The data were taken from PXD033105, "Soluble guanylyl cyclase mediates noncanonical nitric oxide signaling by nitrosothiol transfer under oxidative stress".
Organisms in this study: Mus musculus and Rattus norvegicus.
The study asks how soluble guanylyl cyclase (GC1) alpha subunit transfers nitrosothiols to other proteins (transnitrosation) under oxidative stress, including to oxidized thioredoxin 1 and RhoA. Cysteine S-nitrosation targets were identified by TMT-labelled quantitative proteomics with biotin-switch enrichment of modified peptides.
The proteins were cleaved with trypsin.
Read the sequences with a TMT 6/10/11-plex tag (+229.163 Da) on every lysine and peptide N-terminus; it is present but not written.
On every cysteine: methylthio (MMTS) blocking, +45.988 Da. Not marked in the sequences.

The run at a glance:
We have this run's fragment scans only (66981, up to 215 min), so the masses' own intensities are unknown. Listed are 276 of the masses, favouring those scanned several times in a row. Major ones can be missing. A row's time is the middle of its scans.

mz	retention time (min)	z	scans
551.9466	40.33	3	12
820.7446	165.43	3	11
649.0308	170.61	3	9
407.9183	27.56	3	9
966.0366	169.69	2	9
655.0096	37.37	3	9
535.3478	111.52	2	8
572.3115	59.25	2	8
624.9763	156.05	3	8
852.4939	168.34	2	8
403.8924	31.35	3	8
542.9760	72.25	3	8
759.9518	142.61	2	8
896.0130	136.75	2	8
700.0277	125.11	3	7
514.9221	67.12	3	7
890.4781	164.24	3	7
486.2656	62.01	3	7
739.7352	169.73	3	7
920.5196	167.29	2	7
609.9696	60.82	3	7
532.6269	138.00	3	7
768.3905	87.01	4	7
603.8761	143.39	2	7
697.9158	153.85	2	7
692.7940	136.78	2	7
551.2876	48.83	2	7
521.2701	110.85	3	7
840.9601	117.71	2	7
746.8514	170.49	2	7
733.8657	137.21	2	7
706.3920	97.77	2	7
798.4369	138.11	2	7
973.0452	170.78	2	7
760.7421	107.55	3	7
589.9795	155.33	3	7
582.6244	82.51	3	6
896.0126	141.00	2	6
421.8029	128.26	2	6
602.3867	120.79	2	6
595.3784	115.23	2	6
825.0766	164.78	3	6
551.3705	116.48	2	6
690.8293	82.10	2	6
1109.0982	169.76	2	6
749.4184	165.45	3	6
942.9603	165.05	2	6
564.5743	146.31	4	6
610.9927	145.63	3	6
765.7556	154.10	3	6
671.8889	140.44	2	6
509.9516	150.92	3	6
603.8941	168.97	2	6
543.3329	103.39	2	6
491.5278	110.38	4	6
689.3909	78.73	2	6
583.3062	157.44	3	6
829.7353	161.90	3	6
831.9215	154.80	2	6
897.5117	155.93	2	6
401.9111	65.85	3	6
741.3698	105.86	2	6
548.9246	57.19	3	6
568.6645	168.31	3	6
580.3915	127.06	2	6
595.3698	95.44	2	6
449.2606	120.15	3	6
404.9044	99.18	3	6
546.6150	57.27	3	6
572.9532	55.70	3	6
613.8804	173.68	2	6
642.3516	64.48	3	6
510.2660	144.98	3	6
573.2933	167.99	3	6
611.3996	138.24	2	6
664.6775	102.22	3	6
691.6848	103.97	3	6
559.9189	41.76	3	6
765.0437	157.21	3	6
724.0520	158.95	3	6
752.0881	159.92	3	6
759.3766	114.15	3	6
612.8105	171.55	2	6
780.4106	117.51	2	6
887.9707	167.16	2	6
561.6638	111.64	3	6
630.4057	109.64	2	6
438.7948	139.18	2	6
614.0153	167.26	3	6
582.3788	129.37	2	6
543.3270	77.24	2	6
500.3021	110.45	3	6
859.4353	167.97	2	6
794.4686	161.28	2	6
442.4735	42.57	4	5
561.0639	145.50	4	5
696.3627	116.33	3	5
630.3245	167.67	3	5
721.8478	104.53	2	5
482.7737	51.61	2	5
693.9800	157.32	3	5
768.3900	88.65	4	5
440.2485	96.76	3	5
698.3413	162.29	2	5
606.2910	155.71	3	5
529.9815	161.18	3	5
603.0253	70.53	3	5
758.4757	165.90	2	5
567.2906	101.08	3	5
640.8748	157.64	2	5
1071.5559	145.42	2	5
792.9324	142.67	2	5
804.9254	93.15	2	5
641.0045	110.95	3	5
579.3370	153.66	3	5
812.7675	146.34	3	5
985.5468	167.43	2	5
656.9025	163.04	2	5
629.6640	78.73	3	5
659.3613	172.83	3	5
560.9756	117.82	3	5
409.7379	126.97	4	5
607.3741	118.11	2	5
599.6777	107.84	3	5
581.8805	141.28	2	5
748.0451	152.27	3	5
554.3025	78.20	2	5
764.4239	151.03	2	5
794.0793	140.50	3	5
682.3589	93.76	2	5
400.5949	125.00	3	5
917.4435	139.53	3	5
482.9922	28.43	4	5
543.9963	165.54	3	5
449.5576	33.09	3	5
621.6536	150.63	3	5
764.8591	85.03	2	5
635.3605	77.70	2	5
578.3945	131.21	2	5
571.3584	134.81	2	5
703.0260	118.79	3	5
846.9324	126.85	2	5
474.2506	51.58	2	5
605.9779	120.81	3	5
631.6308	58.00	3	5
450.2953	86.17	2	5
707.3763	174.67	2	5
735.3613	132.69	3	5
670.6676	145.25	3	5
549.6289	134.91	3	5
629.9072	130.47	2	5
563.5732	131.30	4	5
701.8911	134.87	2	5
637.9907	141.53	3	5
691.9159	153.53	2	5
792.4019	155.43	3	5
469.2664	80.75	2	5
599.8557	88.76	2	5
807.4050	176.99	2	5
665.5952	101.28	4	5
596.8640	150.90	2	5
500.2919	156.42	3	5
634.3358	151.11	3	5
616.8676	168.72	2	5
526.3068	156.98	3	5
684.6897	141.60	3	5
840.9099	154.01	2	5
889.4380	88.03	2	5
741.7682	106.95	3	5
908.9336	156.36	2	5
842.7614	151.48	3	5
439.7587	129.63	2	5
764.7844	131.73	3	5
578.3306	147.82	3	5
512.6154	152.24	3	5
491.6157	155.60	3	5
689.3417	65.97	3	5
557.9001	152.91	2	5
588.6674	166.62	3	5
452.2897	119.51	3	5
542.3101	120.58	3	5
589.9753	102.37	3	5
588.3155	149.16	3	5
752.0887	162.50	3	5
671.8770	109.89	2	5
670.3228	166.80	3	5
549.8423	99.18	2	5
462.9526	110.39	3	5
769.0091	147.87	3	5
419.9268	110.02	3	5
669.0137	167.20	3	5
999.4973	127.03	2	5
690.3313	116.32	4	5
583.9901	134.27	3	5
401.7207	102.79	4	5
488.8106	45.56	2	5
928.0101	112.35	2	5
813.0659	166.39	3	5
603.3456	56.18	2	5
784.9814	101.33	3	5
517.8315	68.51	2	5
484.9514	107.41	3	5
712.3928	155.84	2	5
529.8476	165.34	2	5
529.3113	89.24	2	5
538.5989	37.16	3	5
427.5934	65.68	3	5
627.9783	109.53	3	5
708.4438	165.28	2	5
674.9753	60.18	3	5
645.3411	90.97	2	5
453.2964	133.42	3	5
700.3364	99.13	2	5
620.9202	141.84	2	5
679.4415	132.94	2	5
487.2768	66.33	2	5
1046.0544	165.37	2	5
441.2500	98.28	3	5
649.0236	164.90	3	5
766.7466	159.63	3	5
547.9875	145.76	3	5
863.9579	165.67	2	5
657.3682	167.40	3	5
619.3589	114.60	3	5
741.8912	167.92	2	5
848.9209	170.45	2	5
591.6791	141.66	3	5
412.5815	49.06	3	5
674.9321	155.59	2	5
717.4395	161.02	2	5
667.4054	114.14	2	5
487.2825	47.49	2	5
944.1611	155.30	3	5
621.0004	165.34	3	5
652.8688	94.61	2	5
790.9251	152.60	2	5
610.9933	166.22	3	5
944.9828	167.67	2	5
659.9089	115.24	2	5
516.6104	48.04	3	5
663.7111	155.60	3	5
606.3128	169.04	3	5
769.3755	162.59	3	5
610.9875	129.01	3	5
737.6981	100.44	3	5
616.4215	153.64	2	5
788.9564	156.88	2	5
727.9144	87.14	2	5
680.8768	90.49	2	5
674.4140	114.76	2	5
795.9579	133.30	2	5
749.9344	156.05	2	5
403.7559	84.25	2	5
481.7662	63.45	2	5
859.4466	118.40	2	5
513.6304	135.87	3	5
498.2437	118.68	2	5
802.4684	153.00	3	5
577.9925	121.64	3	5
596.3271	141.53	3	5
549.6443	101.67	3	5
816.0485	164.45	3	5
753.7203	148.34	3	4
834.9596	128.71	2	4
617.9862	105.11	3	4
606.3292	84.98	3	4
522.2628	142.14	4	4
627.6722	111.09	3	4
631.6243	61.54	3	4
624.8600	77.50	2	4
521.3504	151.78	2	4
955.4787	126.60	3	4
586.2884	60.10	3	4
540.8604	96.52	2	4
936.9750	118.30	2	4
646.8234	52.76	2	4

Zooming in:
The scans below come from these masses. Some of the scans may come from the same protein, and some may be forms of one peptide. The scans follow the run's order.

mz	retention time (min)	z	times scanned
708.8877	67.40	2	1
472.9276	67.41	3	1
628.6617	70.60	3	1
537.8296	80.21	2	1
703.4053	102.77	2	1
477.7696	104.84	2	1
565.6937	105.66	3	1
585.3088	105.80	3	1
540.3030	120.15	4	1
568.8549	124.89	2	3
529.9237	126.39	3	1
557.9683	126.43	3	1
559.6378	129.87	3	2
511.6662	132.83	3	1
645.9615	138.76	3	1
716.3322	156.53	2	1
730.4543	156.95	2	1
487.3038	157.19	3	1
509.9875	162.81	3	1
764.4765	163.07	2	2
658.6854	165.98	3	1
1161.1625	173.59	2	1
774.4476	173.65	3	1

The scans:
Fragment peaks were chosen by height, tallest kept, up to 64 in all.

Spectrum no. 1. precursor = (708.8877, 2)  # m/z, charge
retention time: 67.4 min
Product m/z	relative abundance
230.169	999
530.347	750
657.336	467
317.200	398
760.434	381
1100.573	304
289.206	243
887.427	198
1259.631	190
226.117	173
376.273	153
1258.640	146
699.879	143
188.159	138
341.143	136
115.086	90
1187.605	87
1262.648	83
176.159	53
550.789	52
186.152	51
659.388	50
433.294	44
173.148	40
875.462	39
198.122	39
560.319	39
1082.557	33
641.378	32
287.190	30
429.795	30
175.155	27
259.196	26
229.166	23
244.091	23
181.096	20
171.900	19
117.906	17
Sequence: SPQDTEPGK
Match confidence: near certain
Protein: Prostate androgen-regulated mucin-like protein 1 homolog (Parm1, Q6P9X9, Rattus norvegicus)
What each peak is: {"int PQ-28": 198.122, "int PQ": 226.117, "intact tag": 230.169, "int QD": 244.091, "a1": 289.206, "b1": 317.200, "int PQD": 341.143, "y1": 376.273, "y2": 433.294, "y3": 530.347, "y8^2+": 550.789, "y4-18": 641.378, "b4": 657.336, "y4": 659.388, "parent-18^2+": 699.879, "y5": 760.434, "y6": 875.462, "b6": 887.427, "y8-18": 1082.557, "y8": 1100.573}

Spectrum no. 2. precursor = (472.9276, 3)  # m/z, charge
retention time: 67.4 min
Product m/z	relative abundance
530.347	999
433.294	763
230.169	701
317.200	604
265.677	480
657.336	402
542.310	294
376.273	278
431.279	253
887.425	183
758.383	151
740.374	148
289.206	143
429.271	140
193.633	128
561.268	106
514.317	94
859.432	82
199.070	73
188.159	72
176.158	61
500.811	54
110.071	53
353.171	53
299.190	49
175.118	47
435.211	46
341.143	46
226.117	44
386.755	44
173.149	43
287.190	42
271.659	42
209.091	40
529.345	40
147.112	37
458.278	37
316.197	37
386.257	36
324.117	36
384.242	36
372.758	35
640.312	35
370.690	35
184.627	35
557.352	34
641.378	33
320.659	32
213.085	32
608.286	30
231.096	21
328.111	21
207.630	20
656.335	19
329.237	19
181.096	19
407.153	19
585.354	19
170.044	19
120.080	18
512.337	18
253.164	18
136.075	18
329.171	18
The same neutral mass as scan 1, in a different charge state and at about the same time. Shared peaks include scan 1's b1, b4, b6, y1, y2 and y3.
Sequence: SPQDTEPGK
Match confidence: near certain
Protein: Prostate androgen-regulated mucin-like protein 1 homolog (Parm1, Q6P9X9, Rattus norvegicus)
What each peak is: {"int TE-18": 213.085, "int PQ": 226.117, "intact tag": 230.169, "int TE": 231.096, "y3^2+": 265.677, "a1": 289.206, "b1": 317.200, "int PQD": 341.143, "y1": 376.273, "a2": 386.257, "y2": 433.294, "y3-18": 512.337, "a3": 514.317, "y3": 530.347, "b3": 542.310, "b4-17": 640.312, "y4-18": 641.378, "b4": 657.336, "b5-18": 740.374, "b5": 758.383, "a6": 859.432, "b6": 887.425}

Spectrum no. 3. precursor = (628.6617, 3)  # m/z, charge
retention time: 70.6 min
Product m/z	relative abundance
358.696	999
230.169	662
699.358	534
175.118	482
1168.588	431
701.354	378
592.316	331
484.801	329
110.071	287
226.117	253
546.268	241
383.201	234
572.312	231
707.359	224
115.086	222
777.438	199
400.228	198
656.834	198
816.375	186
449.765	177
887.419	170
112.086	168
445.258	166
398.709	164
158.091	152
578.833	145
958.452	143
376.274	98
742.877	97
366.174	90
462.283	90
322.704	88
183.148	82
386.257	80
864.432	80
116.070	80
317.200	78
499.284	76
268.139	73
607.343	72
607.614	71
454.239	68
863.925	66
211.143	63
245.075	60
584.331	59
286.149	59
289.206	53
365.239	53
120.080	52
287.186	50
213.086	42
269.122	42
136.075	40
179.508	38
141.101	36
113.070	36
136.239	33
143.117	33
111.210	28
Sequence: SQRDPLAADETAPQR
Match confidence: near certain
Protein: Protein LTV1 homolog (Ltv1, Q68FR7, Rattus norvegicus)
What each peak is: {"Imm-R-17": 112.086, "y1-17": 158.091, "y1": 175.118, "int PL-28": 183.148, "int PL": 211.143, "int DP": 213.086, "int PQ": 226.117, "intact tag": 230.169, "int DE": 245.075, "y2-17": 286.149, "a1": 289.206, "b1": 317.200, "b4^2+": 358.696, "y3-17": 383.201, "b5-17^2+": 398.709, "y3": 400.228, "b2": 445.258, "y4-17": 454.239, "b7^2+": 499.284, "y5": 572.312, "b3-17": 584.331, "b9^2+": 592.316, "b10^2+": 656.834, "b4-17": 699.358, "y6": 701.354, "b11^2+": 707.359, "b12^2+": 742.877, "y7": 816.375, "y8": 887.419, "y9": 958.452, "y11": 1168.588}

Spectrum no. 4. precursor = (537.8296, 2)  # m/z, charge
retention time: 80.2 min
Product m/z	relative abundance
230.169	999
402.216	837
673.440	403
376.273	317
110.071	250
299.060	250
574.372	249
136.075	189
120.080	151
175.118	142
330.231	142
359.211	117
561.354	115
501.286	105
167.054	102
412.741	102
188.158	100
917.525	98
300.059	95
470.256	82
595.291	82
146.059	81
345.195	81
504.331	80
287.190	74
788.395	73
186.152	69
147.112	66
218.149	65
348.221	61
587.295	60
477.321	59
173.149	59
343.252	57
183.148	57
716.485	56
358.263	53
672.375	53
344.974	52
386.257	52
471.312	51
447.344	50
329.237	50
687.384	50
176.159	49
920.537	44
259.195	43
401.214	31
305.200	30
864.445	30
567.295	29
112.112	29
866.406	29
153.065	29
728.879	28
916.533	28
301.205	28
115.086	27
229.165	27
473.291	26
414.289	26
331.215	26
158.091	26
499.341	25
Sequence: unidentified

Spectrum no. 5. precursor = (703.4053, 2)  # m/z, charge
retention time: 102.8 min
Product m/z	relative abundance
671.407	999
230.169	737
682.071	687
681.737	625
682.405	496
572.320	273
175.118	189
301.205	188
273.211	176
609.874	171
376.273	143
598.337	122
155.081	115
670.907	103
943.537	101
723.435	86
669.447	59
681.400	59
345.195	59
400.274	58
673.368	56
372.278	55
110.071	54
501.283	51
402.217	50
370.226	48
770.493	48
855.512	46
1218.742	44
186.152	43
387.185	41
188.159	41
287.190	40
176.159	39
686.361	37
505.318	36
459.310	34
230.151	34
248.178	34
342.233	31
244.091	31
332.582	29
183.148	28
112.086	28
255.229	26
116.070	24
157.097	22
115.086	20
Sequence: AVGDTPIM[+15.9949]K
Match confidence: toss-up
Protein: Ubiquitin-like protein ATG12 (Atg12, Q2TBJ5, Rattus norvegicus), if the peptide is right
What each peak is: {"intact tag": 230.169, "a1": 273.211, "b1": 301.205, "a2": 372.278, "y1": 376.273, "b2": 400.274, "y2-64": 459.310, "b4": 572.320, "y4-64": 669.447, "parent-64^2+": 671.407, "b5": 673.368, "y5-64": 770.493}

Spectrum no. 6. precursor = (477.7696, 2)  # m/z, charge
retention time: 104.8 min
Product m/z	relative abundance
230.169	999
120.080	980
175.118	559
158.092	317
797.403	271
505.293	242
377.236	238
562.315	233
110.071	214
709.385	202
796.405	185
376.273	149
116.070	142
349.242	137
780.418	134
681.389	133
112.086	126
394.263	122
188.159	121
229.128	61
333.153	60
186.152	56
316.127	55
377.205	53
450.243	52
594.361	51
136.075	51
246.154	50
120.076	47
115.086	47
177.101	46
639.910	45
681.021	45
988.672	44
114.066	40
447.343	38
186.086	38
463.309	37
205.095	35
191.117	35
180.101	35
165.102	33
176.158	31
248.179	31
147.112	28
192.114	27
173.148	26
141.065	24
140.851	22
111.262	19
Sequence: none found

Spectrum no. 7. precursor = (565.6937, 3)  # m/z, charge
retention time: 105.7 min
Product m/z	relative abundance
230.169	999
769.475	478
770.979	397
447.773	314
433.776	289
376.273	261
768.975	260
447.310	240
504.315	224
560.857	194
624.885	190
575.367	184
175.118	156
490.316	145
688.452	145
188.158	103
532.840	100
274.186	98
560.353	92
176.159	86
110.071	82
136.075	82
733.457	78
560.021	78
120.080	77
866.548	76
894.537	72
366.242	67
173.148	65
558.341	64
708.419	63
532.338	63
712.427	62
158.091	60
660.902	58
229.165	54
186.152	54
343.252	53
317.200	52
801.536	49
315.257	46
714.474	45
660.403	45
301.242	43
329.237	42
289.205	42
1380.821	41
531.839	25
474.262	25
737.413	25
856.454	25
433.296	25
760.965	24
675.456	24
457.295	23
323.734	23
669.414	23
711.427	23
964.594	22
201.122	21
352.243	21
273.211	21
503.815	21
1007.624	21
Sequence: SKGYILQAK
Match confidence: near certain
Protein: Glutamate--cysteine ligase regulatory subunit (Gclm, P48508, Rattus norvegicus)
What each peak is: {"Imm-Y": 136.075, "intact tag": 230.169, "a1": 289.205, "b1": 317.200, "b3^2+": 366.242, "y1": 376.273, "y2": 447.310, "b4^2+": 447.773, "b5^2+": 504.315, "y3-17": 558.341, "parent-17^3+": 560.021, "parent-17^3+ isotope": 560.353, "b6^2+": 560.857, "y3": 575.367, "b7^2+": 624.885, "b8^2+": 660.403, "b8^2+ isotope": 660.902, "y4": 688.452, "y5": 801.536, "a4": 866.548, "b4": 894.537, "y6": 964.594, "b5": 1007.624}

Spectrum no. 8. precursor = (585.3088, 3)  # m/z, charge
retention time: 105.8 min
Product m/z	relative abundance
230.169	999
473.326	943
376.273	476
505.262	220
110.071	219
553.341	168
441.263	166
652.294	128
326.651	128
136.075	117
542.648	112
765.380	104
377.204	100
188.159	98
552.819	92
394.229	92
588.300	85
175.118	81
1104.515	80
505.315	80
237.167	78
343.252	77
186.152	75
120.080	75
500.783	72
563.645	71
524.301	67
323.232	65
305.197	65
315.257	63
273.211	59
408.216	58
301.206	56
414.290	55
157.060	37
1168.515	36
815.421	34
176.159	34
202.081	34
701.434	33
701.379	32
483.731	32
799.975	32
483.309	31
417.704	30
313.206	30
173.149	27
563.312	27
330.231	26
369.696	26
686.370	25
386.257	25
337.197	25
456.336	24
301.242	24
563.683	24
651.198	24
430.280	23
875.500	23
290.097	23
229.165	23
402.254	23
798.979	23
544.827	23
Sequence: M[+15.9949]QM[+15.9949]INSSDLPK
Match confidence: near certain
Protein: Protein LTV1 homolog (Ltv1, Q68FR7, Rattus norvegicus)
What each peak is: {"intact tag": 230.169, "y2^2+": 237.167, "int SSD": 290.097, "y1": 376.273, "b1": 377.204, "b2-64": 441.263, "y2": 473.326, "b2": 505.262, "b3-64": 588.300, "b3": 652.294, "b4-64": 701.379, "y4": 701.434, "b4": 765.380, "b5-64": 815.421, "y6": 875.500, "b8-64": 1104.515, "b8": 1168.515}

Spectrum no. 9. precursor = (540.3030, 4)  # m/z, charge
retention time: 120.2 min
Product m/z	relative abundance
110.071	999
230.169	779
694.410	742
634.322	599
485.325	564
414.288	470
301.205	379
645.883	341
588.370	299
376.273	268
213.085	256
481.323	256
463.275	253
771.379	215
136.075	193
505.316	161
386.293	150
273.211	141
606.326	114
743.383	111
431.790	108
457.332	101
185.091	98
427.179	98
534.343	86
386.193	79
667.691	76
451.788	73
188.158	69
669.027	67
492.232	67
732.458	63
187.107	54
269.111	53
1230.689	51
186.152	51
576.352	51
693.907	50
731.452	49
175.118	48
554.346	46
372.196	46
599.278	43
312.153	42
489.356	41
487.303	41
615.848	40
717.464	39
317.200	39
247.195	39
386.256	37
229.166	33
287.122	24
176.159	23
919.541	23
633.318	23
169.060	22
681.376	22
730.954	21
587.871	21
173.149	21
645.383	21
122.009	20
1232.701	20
Sequence: ALACHPDVDVKEK
Match confidence: near certain
Protein: Armadillo repeat-containing protein 10 (Armc10, B1WBW4, Rattus norvegicus)
What each peak is: {"Imm-H": 110.071, "int PD-28": 185.091, "int PD": 213.085, "intact tag": 230.169, "a1": 273.211, "b1": 301.205, "int PDV": 312.153, "y1": 376.273, "b5^2+": 386.193, "a2": 386.293, "b2": 414.288, "int PDVD": 427.179, "y3^2+": 431.790, "a3": 457.332, "y8^3+": 463.275, "y4^2+": 481.323, "b3": 485.325, "y2-18": 487.303, "b7^2+": 492.232, "y2": 505.316, "y6^2+": 588.370, "b9^2+": 599.278, "a4": 606.326, "b4": 634.322, "y7^2+": 645.883, "y8^2+": 694.410, "a5": 743.383, "b5": 771.379}

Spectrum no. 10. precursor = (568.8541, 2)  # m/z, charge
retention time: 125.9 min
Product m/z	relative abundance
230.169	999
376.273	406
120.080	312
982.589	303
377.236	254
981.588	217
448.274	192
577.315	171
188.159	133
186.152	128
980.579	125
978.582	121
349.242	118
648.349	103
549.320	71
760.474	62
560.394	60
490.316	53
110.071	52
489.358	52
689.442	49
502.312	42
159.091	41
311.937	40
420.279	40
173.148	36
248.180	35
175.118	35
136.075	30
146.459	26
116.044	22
Sequence: unassigned

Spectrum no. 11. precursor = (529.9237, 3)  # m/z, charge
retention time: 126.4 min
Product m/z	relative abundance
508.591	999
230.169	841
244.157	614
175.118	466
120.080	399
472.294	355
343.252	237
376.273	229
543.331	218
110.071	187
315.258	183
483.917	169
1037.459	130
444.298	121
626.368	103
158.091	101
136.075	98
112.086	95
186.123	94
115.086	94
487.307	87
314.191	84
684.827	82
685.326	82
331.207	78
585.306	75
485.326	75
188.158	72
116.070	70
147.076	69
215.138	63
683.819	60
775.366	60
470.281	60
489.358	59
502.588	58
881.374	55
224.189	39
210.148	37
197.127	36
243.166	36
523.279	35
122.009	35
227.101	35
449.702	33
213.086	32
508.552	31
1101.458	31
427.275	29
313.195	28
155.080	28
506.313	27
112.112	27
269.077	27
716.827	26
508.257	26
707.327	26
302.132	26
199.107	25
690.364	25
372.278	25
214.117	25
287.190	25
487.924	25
Sequence: LEAM[+15.9949]CFDGVRR
Match confidence: likely
Protein: Eukaryotic translation initiation factor 1A (Eif1a, Q6VV72, Rattus norvegicus), if the peptide is right
What each peak is: {"Imm-R-17": 112.086, "Imm-F": 120.080, "y1-17": 158.091, "y1": 175.118, "intact tag": 230.169, "y4^2+": 244.157, "int GVR": 313.195, "y2-17": 314.191, "a1": 315.258, "b1": 343.252, "a2": 444.298, "y7^2+": 449.702, "y4-17": 470.281, "b2": 472.294, "y4": 487.307, "parent-64^3+": 508.591, "b3": 543.331, "y5-17": 585.306, "b4-64": 626.368, "b4": 690.364, "b10^2+": 707.327, "b5-64": 775.366, "y7-17": 881.374, "b7-64": 1037.459, "b7": 1101.458}

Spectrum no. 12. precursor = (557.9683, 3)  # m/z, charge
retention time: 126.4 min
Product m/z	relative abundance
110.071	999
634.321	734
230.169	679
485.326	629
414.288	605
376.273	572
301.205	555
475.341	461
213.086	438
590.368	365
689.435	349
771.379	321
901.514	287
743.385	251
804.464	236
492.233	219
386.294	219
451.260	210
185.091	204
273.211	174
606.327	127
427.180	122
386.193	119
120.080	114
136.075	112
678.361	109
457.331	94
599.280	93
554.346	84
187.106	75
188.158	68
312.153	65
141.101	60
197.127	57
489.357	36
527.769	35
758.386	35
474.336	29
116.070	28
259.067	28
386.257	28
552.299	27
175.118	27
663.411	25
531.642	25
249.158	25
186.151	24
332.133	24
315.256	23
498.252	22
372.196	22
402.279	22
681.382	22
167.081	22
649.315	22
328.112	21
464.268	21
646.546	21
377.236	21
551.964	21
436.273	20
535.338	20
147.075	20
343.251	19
Against scan 9, this peptide measures about 486.30 Da lighter. Shared peaks include that scan's b2, b3, b4, b5, b5^2+, b7^2+, b9^2+ and y1. Moved by the same mass, divided by the ion's charge: scan 9's y8^2+ to 451.260 (y6^2+ here).
Sequence: ALACHPDVDVK
Match confidence: near certain
Protein: Armadillo repeat-containing protein 10 (Armc10, B1WBW4, Rattus norvegicus)
What each peak is: {"Imm-H": 110.071, "int PD-28": 185.091, "int PD": 213.086, "intact tag": 230.169, "a1": 273.211, "b1": 301.205, "int PDV": 312.153, "y1": 376.273, "b5^2+": 386.193, "a2": 386.294, "b2": 414.288, "int PDVD": 427.180, "y6^2+": 451.260, "a3": 457.331, "y2": 475.341, "b3": 485.326, "b7^2+": 492.233, "parent-18^3+": 551.964, "parent-18^3+ isotope": 552.299, "y3": 590.368, "b9^2+": 599.280, "a4": 606.327, "b4": 634.321, "y4": 689.435, "a5": 743.385, "b5": 771.379, "y5": 804.464, "y6": 901.514}

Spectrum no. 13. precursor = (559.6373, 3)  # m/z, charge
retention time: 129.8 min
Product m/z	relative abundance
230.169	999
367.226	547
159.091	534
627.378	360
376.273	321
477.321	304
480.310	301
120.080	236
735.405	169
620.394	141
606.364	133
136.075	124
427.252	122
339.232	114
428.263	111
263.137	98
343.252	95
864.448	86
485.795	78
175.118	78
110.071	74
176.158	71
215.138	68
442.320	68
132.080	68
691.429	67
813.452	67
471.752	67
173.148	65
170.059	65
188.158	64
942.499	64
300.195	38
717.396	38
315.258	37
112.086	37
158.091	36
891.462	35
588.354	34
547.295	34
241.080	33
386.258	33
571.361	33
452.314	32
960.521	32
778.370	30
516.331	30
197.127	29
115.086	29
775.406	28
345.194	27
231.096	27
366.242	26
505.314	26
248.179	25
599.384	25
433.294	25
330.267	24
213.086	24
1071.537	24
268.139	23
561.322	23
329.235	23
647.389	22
Sequence: HLFWEEETK
Match confidence: near certain
Protein: Protein LTV1 homolog (Ltv1, Q68FR7, Rattus norvegicus)
What each peak is: {"Imm-H": 110.071, "Imm-F": 120.080, "Imm-W": 159.091, "int ET-18": 213.086, "intact tag": 230.169, "int ET": 231.096, "a1": 339.232, "b1": 367.226, "y1": 376.273, "a2": 452.314, "b5^2+": 471.752, "y2": 477.321, "b2": 480.310, "y3-18": 588.354, "a3": 599.384, "y3": 606.364, "b3": 627.378, "y4-18": 717.396, "y4": 735.405, "b4": 813.452, "y5": 864.448, "b5": 942.499, "b6": 1071.537}

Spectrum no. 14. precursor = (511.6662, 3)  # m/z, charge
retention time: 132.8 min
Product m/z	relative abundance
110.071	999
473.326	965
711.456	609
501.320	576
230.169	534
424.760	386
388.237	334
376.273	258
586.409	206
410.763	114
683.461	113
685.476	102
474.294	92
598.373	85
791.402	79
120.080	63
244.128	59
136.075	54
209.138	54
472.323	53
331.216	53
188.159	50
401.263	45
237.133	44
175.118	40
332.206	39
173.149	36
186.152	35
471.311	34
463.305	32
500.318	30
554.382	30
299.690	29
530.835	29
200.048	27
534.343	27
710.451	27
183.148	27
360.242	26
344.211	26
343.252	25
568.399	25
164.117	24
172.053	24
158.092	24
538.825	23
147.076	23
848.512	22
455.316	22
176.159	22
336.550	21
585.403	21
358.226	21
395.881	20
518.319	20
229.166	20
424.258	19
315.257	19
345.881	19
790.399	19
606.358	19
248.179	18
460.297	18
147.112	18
Sequence: TGIPLHVLPK
Match confidence: near certain
Protein: Protein LTV1 homolog (Ltv1, Q68FR7, Rattus norvegicus)
What each peak is: {"Imm-H": 110.071, "int HV-28": 209.138, "intact tag": 230.169, "int HV": 237.133, "b1": 331.216, "a2": 360.242, "y1": 376.273, "b2": 388.237, "b6^2+": 424.760, "y2-18": 455.316, "y2": 473.326, "b7^2+": 474.294, "b3": 501.320, "b8^2+": 530.835, "y3-18": 568.399, "y3": 586.409, "b4": 598.373, "a5": 683.461, "y4": 685.476, "b5": 711.456, "b6": 848.512}

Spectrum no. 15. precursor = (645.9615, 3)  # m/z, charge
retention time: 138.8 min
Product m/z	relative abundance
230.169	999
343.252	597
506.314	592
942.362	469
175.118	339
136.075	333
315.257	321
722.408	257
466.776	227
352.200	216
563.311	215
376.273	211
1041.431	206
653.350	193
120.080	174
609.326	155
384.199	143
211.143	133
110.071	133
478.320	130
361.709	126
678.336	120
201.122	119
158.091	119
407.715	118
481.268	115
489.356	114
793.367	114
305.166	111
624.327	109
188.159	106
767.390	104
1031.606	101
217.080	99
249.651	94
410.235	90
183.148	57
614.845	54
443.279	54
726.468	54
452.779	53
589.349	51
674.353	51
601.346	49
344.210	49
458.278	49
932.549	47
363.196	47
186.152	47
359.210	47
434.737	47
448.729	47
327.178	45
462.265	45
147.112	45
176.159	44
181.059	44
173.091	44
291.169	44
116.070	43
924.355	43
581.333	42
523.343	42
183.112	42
Sequence: IYM[+15.9949]NQVCDDTVTSR
Match confidence: near certain
Protein: Armadillo repeat-containing X-linked protein 3 (Armcx3, Q5XID7, Rattus norvegicus)
What each peak is: {"Imm-Y": 136.075, "y1-17": 158.091, "y1": 175.118, "int TV-18": 183.112, "int TV": 201.122, "int DT": 217.080, "intact tag": 230.169, "a1": 315.257, "b1": 343.252, "y3": 363.196, "y4": 462.265, "a2": 478.320, "b2": 506.314, "y5": 563.311, "b3-64": 589.349, "b3": 653.350, "y6": 678.336, "b4": 767.390, "y7": 793.367, "y8-18": 924.355, "y8": 942.362, "y9": 1041.431}

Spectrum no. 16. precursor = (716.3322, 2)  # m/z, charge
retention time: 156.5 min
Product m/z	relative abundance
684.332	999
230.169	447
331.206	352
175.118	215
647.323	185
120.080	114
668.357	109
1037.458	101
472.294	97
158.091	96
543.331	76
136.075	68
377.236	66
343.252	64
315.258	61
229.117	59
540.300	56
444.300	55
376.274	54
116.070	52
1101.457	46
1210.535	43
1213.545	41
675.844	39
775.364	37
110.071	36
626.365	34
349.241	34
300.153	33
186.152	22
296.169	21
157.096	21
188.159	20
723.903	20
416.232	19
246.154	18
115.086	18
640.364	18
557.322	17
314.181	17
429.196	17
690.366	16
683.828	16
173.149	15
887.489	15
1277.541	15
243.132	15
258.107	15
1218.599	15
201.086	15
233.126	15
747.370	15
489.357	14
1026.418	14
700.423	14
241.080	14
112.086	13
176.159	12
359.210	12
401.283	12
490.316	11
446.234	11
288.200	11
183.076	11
Sequence: LEAM[+15.9949]CFDGVR
Match confidence: near certain
Protein: Eukaryotic translation initiation factor 1A (Eif1a, Q6VV72, Rattus norvegicus)
What each peak is: {"Imm-R-17": 112.086, "Imm-F": 120.080, "y1-17": 158.091, "y1": 175.118, "intact tag": 230.169, "y3-17": 314.181, "a1": 315.258, "y3": 331.206, "b1": 343.252, "a2": 444.300, "y4": 446.234, "b2": 472.294, "b3": 543.331, "b4-64": 626.365, "parent-64^2+": 684.332, "b4": 690.366, "b5-64": 775.364, "b7-64": 1037.458, "b7": 1101.457}

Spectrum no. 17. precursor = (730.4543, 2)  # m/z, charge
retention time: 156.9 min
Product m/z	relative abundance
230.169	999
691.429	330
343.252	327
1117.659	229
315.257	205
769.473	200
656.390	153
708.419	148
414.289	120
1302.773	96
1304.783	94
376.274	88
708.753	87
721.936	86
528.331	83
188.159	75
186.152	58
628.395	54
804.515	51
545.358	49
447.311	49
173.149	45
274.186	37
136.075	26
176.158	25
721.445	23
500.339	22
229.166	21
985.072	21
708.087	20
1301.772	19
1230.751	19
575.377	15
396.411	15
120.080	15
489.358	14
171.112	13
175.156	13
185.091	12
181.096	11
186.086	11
Sequence: LANQLPFAK
Match confidence: near certain
Protein: Armadillo repeat-containing protein 10 (Armc10, B1WBW4, Rattus norvegicus)
What each peak is: {"Imm-F": 120.080, "int AN": 186.086, "intact tag": 230.169, "a1": 315.257, "b1": 343.252, "y1": 376.274, "b2": 414.289, "y2": 447.311, "a3": 500.339, "b3": 528.331, "a4": 628.395, "b4": 656.390, "y4": 691.429, "parent-18^2+": 721.445, "parent-17^2+": 721.936, "b5": 769.473, "y5": 804.515, "y8": 1117.659}

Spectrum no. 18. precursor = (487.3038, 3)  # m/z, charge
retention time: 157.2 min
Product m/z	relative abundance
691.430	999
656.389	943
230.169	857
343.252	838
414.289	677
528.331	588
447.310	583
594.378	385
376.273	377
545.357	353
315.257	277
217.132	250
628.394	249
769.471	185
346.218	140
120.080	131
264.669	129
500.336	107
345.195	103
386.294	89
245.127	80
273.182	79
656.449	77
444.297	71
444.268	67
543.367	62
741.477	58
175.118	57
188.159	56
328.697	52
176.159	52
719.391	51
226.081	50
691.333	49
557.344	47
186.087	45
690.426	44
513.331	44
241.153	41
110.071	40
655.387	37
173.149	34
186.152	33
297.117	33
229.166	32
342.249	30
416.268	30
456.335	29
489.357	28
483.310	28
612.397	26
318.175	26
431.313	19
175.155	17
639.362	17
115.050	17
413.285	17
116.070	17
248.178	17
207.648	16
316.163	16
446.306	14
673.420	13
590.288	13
The same neutral mass as scan 17, in a different charge state and at about the same time. The peaks in common include that scan's b1, b2, b3, b4, b5, y1, y2 and y4.
Sequence: LANQLPFAK
Match confidence: near certain
Protein: Armadillo repeat-containing protein 10 (Armc10, B1WBW4, Rattus norvegicus)
What each peak is: {"Imm-F": 120.080, "int AN": 186.087, "int PF-28": 217.132, "intact tag": 230.169, "int PF": 245.127, "a1": 315.257, "int PFA": 316.163, "b1": 343.252, "y4^2+": 346.218, "y1": 376.273, "a2": 386.294, "b2": 414.289, "y2": 447.310, "a3": 500.336, "b3": 528.331, "y3": 594.378, "a4": 628.394, "b4-17": 639.362, "b4": 656.389, "y4-18": 673.420, "y4": 691.430, "a5": 741.477, "b5": 769.471}

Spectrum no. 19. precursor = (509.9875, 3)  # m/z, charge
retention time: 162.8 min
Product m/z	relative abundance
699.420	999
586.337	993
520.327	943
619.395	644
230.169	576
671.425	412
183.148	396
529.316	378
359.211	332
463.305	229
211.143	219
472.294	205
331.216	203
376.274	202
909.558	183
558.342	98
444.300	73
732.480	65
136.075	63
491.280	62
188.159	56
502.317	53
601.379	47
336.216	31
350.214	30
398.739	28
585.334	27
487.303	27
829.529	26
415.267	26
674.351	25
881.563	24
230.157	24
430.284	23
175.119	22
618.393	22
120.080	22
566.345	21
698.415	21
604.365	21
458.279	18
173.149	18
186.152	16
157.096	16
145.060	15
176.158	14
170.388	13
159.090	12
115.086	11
Sequence: ELGGIPIVGSK
Match confidence: near certain
Protein: Armadillo repeat-containing protein 10 (Armc10, B1WBW4, Rattus norvegicus)
What each peak is: {"int GS": 145.060, "int VG": 157.096, "int IP-28": 183.148, "int IP": 211.143, "intact tag": 230.169, "a1": 331.216, "b1": 359.211, "y1": 376.274, "y6^2+": 415.267, "a2": 444.300, "y2": 463.305, "b2": 472.294, "y3-18": 502.317, "y3": 520.327, "b3": 529.316, "a4": 558.342, "b4": 586.337, "y4-18": 601.379, "y4": 619.395, "a5": 671.425, "b5": 699.420, "y5": 732.480, "y6": 829.529, "a7": 881.563, "b7": 909.558}

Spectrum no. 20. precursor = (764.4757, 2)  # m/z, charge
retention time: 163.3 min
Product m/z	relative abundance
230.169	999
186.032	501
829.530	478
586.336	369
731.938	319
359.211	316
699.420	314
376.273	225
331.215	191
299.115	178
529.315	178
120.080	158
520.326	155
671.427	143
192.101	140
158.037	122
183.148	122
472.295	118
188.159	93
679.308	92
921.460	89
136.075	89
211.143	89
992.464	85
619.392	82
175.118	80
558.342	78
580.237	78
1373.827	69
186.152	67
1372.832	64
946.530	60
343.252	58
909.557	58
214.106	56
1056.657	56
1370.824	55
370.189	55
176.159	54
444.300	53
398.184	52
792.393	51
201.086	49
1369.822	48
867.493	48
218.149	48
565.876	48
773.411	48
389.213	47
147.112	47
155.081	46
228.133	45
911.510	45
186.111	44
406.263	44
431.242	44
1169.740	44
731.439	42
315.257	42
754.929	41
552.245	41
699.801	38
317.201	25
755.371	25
The same neutral mass as scan 19, in a different charge state. Recurring here: scan 19's b3, b4, b5, b7, y1, y3, y4 and y6.
Sequence: ELGGIPIVGSK
Match confidence: near certain
Protein: Armadillo repeat-containing protein 10 (Armc10, B1WBW4, Rattus norvegicus)
What each peak is: {"int LGG": 228.133, "intact tag": 230.169, "a1": 331.215, "b1": 359.211, "y1": 376.273, "y6-18^2+": 406.263, "a2": 444.300, "b2": 472.295, "y3": 520.326, "b3": 529.315, "a4": 558.342, "b4": 586.336, "y4": 619.392, "a5": 671.427, "b5": 699.420, "y6": 829.530, "b7": 909.557, "y9": 1056.657, "y10": 1169.740}

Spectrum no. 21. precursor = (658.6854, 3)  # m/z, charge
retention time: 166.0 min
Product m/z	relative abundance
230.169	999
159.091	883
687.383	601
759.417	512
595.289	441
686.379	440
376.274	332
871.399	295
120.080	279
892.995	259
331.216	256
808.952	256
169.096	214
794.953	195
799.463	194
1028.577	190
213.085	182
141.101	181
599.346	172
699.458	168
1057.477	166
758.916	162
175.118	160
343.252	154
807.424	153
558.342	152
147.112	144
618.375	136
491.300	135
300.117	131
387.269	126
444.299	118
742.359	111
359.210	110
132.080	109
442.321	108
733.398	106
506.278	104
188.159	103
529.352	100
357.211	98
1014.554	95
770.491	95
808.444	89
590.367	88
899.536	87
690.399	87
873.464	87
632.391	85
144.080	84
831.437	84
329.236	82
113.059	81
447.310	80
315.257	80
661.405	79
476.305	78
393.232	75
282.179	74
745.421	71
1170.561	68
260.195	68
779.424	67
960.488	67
Sequence: TLNEWSSQISPDLVR
Match confidence: near certain
Protein: Glutamate--cysteine ligase regulatory subunit (Gclm, P48508, Rattus norvegicus)
What each peak is: {"Imm-W": 159.091, "y1": 175.118, "intact tag": 230.169, "int SPD": 300.117, "b1": 331.216, "y3": 387.269, "b2": 444.299, "b3": 558.342, "y5": 599.346, "y6": 686.379, "b4": 687.383, "y7": 799.463, "b5": 873.464, "b6": 960.488, "y9": 1014.554}
Probable second peptide in the scan: LVSIGAEEIVDGNAK (3+), giving y1 376.274, b2 442.321, y2 447.310, b3 529.352, y4 618.375, b5 699.458, y5 733.398, b6 770.491, b7 899.536, b8 1028.577

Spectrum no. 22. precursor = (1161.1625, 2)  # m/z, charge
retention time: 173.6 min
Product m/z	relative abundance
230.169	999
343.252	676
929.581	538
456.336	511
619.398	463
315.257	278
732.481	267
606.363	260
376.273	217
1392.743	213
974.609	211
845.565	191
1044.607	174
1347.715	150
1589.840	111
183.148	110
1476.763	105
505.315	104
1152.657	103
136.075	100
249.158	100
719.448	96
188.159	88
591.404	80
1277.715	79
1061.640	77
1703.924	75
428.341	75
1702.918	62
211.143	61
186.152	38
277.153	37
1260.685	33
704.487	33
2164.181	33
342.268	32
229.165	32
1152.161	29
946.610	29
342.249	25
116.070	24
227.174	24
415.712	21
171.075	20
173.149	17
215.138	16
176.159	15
Sequence: LLYLLESTDDPIITEK
Match confidence: near certain
Protein: Armadillo repeat-containing protein 10 (Armc10, B1WBW4, Rattus norvegicus)
What each peak is: {"Imm-Y": 136.075, "int PI-28": 183.148, "int PI": 211.143, "int IT": 215.138, "int LL": 227.174, "intact tag": 230.169, "int LY-28": 249.158, "int LY": 277.153, "a1": 315.257, "b1": 343.252, "y1": 376.273, "a2": 428.341, "b2": 456.336, "y2": 505.315, "a3": 591.404, "y3": 606.363, "b3": 619.398, "a4": 704.487, "y4": 719.448, "b4": 732.481, "b5": 845.565, "y6": 929.581, "a6": 946.610, "b6": 974.609, "y7": 1044.607, "b7": 1061.640, "parent-18^2+": 1152.161, "parent-17^2+": 1152.657, "y9": 1260.685, "b9": 1277.715, "y10": 1347.715, "b10": 1392.743, "y11": 1476.763, "y12": 1589.840, "y13": 1702.918, "y13 isotope": 1703.924}

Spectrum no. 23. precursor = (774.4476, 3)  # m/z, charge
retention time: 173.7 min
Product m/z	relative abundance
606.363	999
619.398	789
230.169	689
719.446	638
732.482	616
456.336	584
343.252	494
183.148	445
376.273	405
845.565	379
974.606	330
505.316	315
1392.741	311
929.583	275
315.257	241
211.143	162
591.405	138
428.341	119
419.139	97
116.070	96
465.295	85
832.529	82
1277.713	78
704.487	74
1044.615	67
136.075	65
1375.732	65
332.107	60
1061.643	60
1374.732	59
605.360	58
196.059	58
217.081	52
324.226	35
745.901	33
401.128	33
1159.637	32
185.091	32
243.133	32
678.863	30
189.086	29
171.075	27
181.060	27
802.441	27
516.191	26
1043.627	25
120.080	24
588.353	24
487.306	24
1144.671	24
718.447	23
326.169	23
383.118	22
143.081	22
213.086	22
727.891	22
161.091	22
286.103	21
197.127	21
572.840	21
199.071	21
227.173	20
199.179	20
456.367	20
Same neutral mass as scan 22, at another charge and at about the same time. The peaks in common include that scan's b9, b10, y1, y2, y3, y4, y6 and y7.
Sequence: LLYLLESTDDPIITEK
Match confidence: very likely
Protein: Armadillo repeat-containing protein 10 (Armc10, B1WBW4, Rattus norvegicus)
What each peak is: {"Imm-Y": 136.075, "int ST-28": 161.091, "int ST-18": 171.075, "int PI-28": 183.148, "int DP-28": 185.091, "int ST": 189.086, "int ES-18": 199.071, "int LL-28": 199.179, "int PI": 211.143, "int DP": 213.086, "int ES": 217.081, "int LL": 227.173, "intact tag": 230.169, "int LE": 243.133, "a1": 315.257, "int PII": 324.226, "int DPI": 326.169, "int TDD": 332.107, "b1": 343.252, "y1": 376.273, "int STDD": 419.139, "a2": 428.341, "b2": 456.336, "y6^2+": 465.295, "y2-18": 487.306, "y2": 505.316, "y3-18": 588.353, "a3": 591.405, "y3": 606.363, "b3": 619.398, "a4": 704.487, "y4": 719.446, "b4": 732.482, "y5": 832.529, "b5": 845.565, "y6": 929.583, "b6": 974.606, "b7-18": 1043.627, "y7": 1044.615, "b7": 1061.643, "b8-18": 1144.671, "y8": 1159.637, "b9": 1277.713, "b10-18": 1374.732, "b10-18 isotope": 1375.732, "b10": 1392.741}

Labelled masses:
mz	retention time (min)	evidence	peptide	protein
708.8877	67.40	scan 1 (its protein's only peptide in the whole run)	SPQDTEPGK	Parm1 (rests on one peptide)
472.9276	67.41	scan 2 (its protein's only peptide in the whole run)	SPQDTEPGK	Parm1 (rests on one peptide)
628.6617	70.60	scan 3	SQRDPLAADETAPQR	Ltv1
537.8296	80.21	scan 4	not assigned	-
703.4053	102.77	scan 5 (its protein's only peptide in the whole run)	AVGDTPIM[+15.9949]K (uncertain)	Atg12, if the peptide is right (rests on one peptide)
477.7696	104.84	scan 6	not assigned	-
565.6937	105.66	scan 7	SKGYILQAK	Gclm
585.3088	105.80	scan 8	M[+15.9949]QM[+15.9949]INSSDLPK	Ltv1
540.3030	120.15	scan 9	ALACHPDVDVKEK	Armc10
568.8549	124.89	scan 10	not assigned	-
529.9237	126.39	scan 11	LEAM[+15.9949]CFDGVRR (uncertain)	Eif1a, if the peptide is right
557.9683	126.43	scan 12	ALACHPDVDVK	Armc10
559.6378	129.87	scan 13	HLFWEEETK	Ltv1
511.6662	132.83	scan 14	TGIPLHVLPK	Ltv1
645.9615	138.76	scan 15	IYM[+15.9949]NQVCDDTVTSR	Armcx3
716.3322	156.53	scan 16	LEAM[+15.9949]CFDGVR	Eif1a
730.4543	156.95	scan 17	LANQLPFAK	Armc10
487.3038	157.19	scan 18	LANQLPFAK	Armc10
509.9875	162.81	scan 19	ELGGIPIVGSK	Armc10
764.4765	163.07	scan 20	ELGGIPIVGSK	Armc10
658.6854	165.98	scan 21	TLNEWSSQISPDLVR	Gclm
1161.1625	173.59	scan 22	LLYLLESTDDPIITEK	Armc10
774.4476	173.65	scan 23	LLYLLESTDDPIITEK	Armc10

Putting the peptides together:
- Scans 3, 8, 13 and 14: 4 peptides of Protein LTV1 homolog (Ltv1, Q68FR7, Rattus norvegicus). These scans cover residues 24-38, 224-232, 377-386 and 397-407 of its 470 residues.
- Scans 7 and 21: 2 peptides of Glutamate--cysteine ligase regulatory subunit (Gclm, P48508, Rattus norvegicus). These scans cover residues 50-64 and 262-270 of its 274 residues.
- Scans 9, 12, 17, 18, 19, 20, 22 and 23: 5 peptides of Armadillo repeat-containing protein 10 (Armc10, B1WBW4, Rattus norvegicus). These scans cover residues 64-79, 99-109, 260-268 and 286-298 of its 306 residues.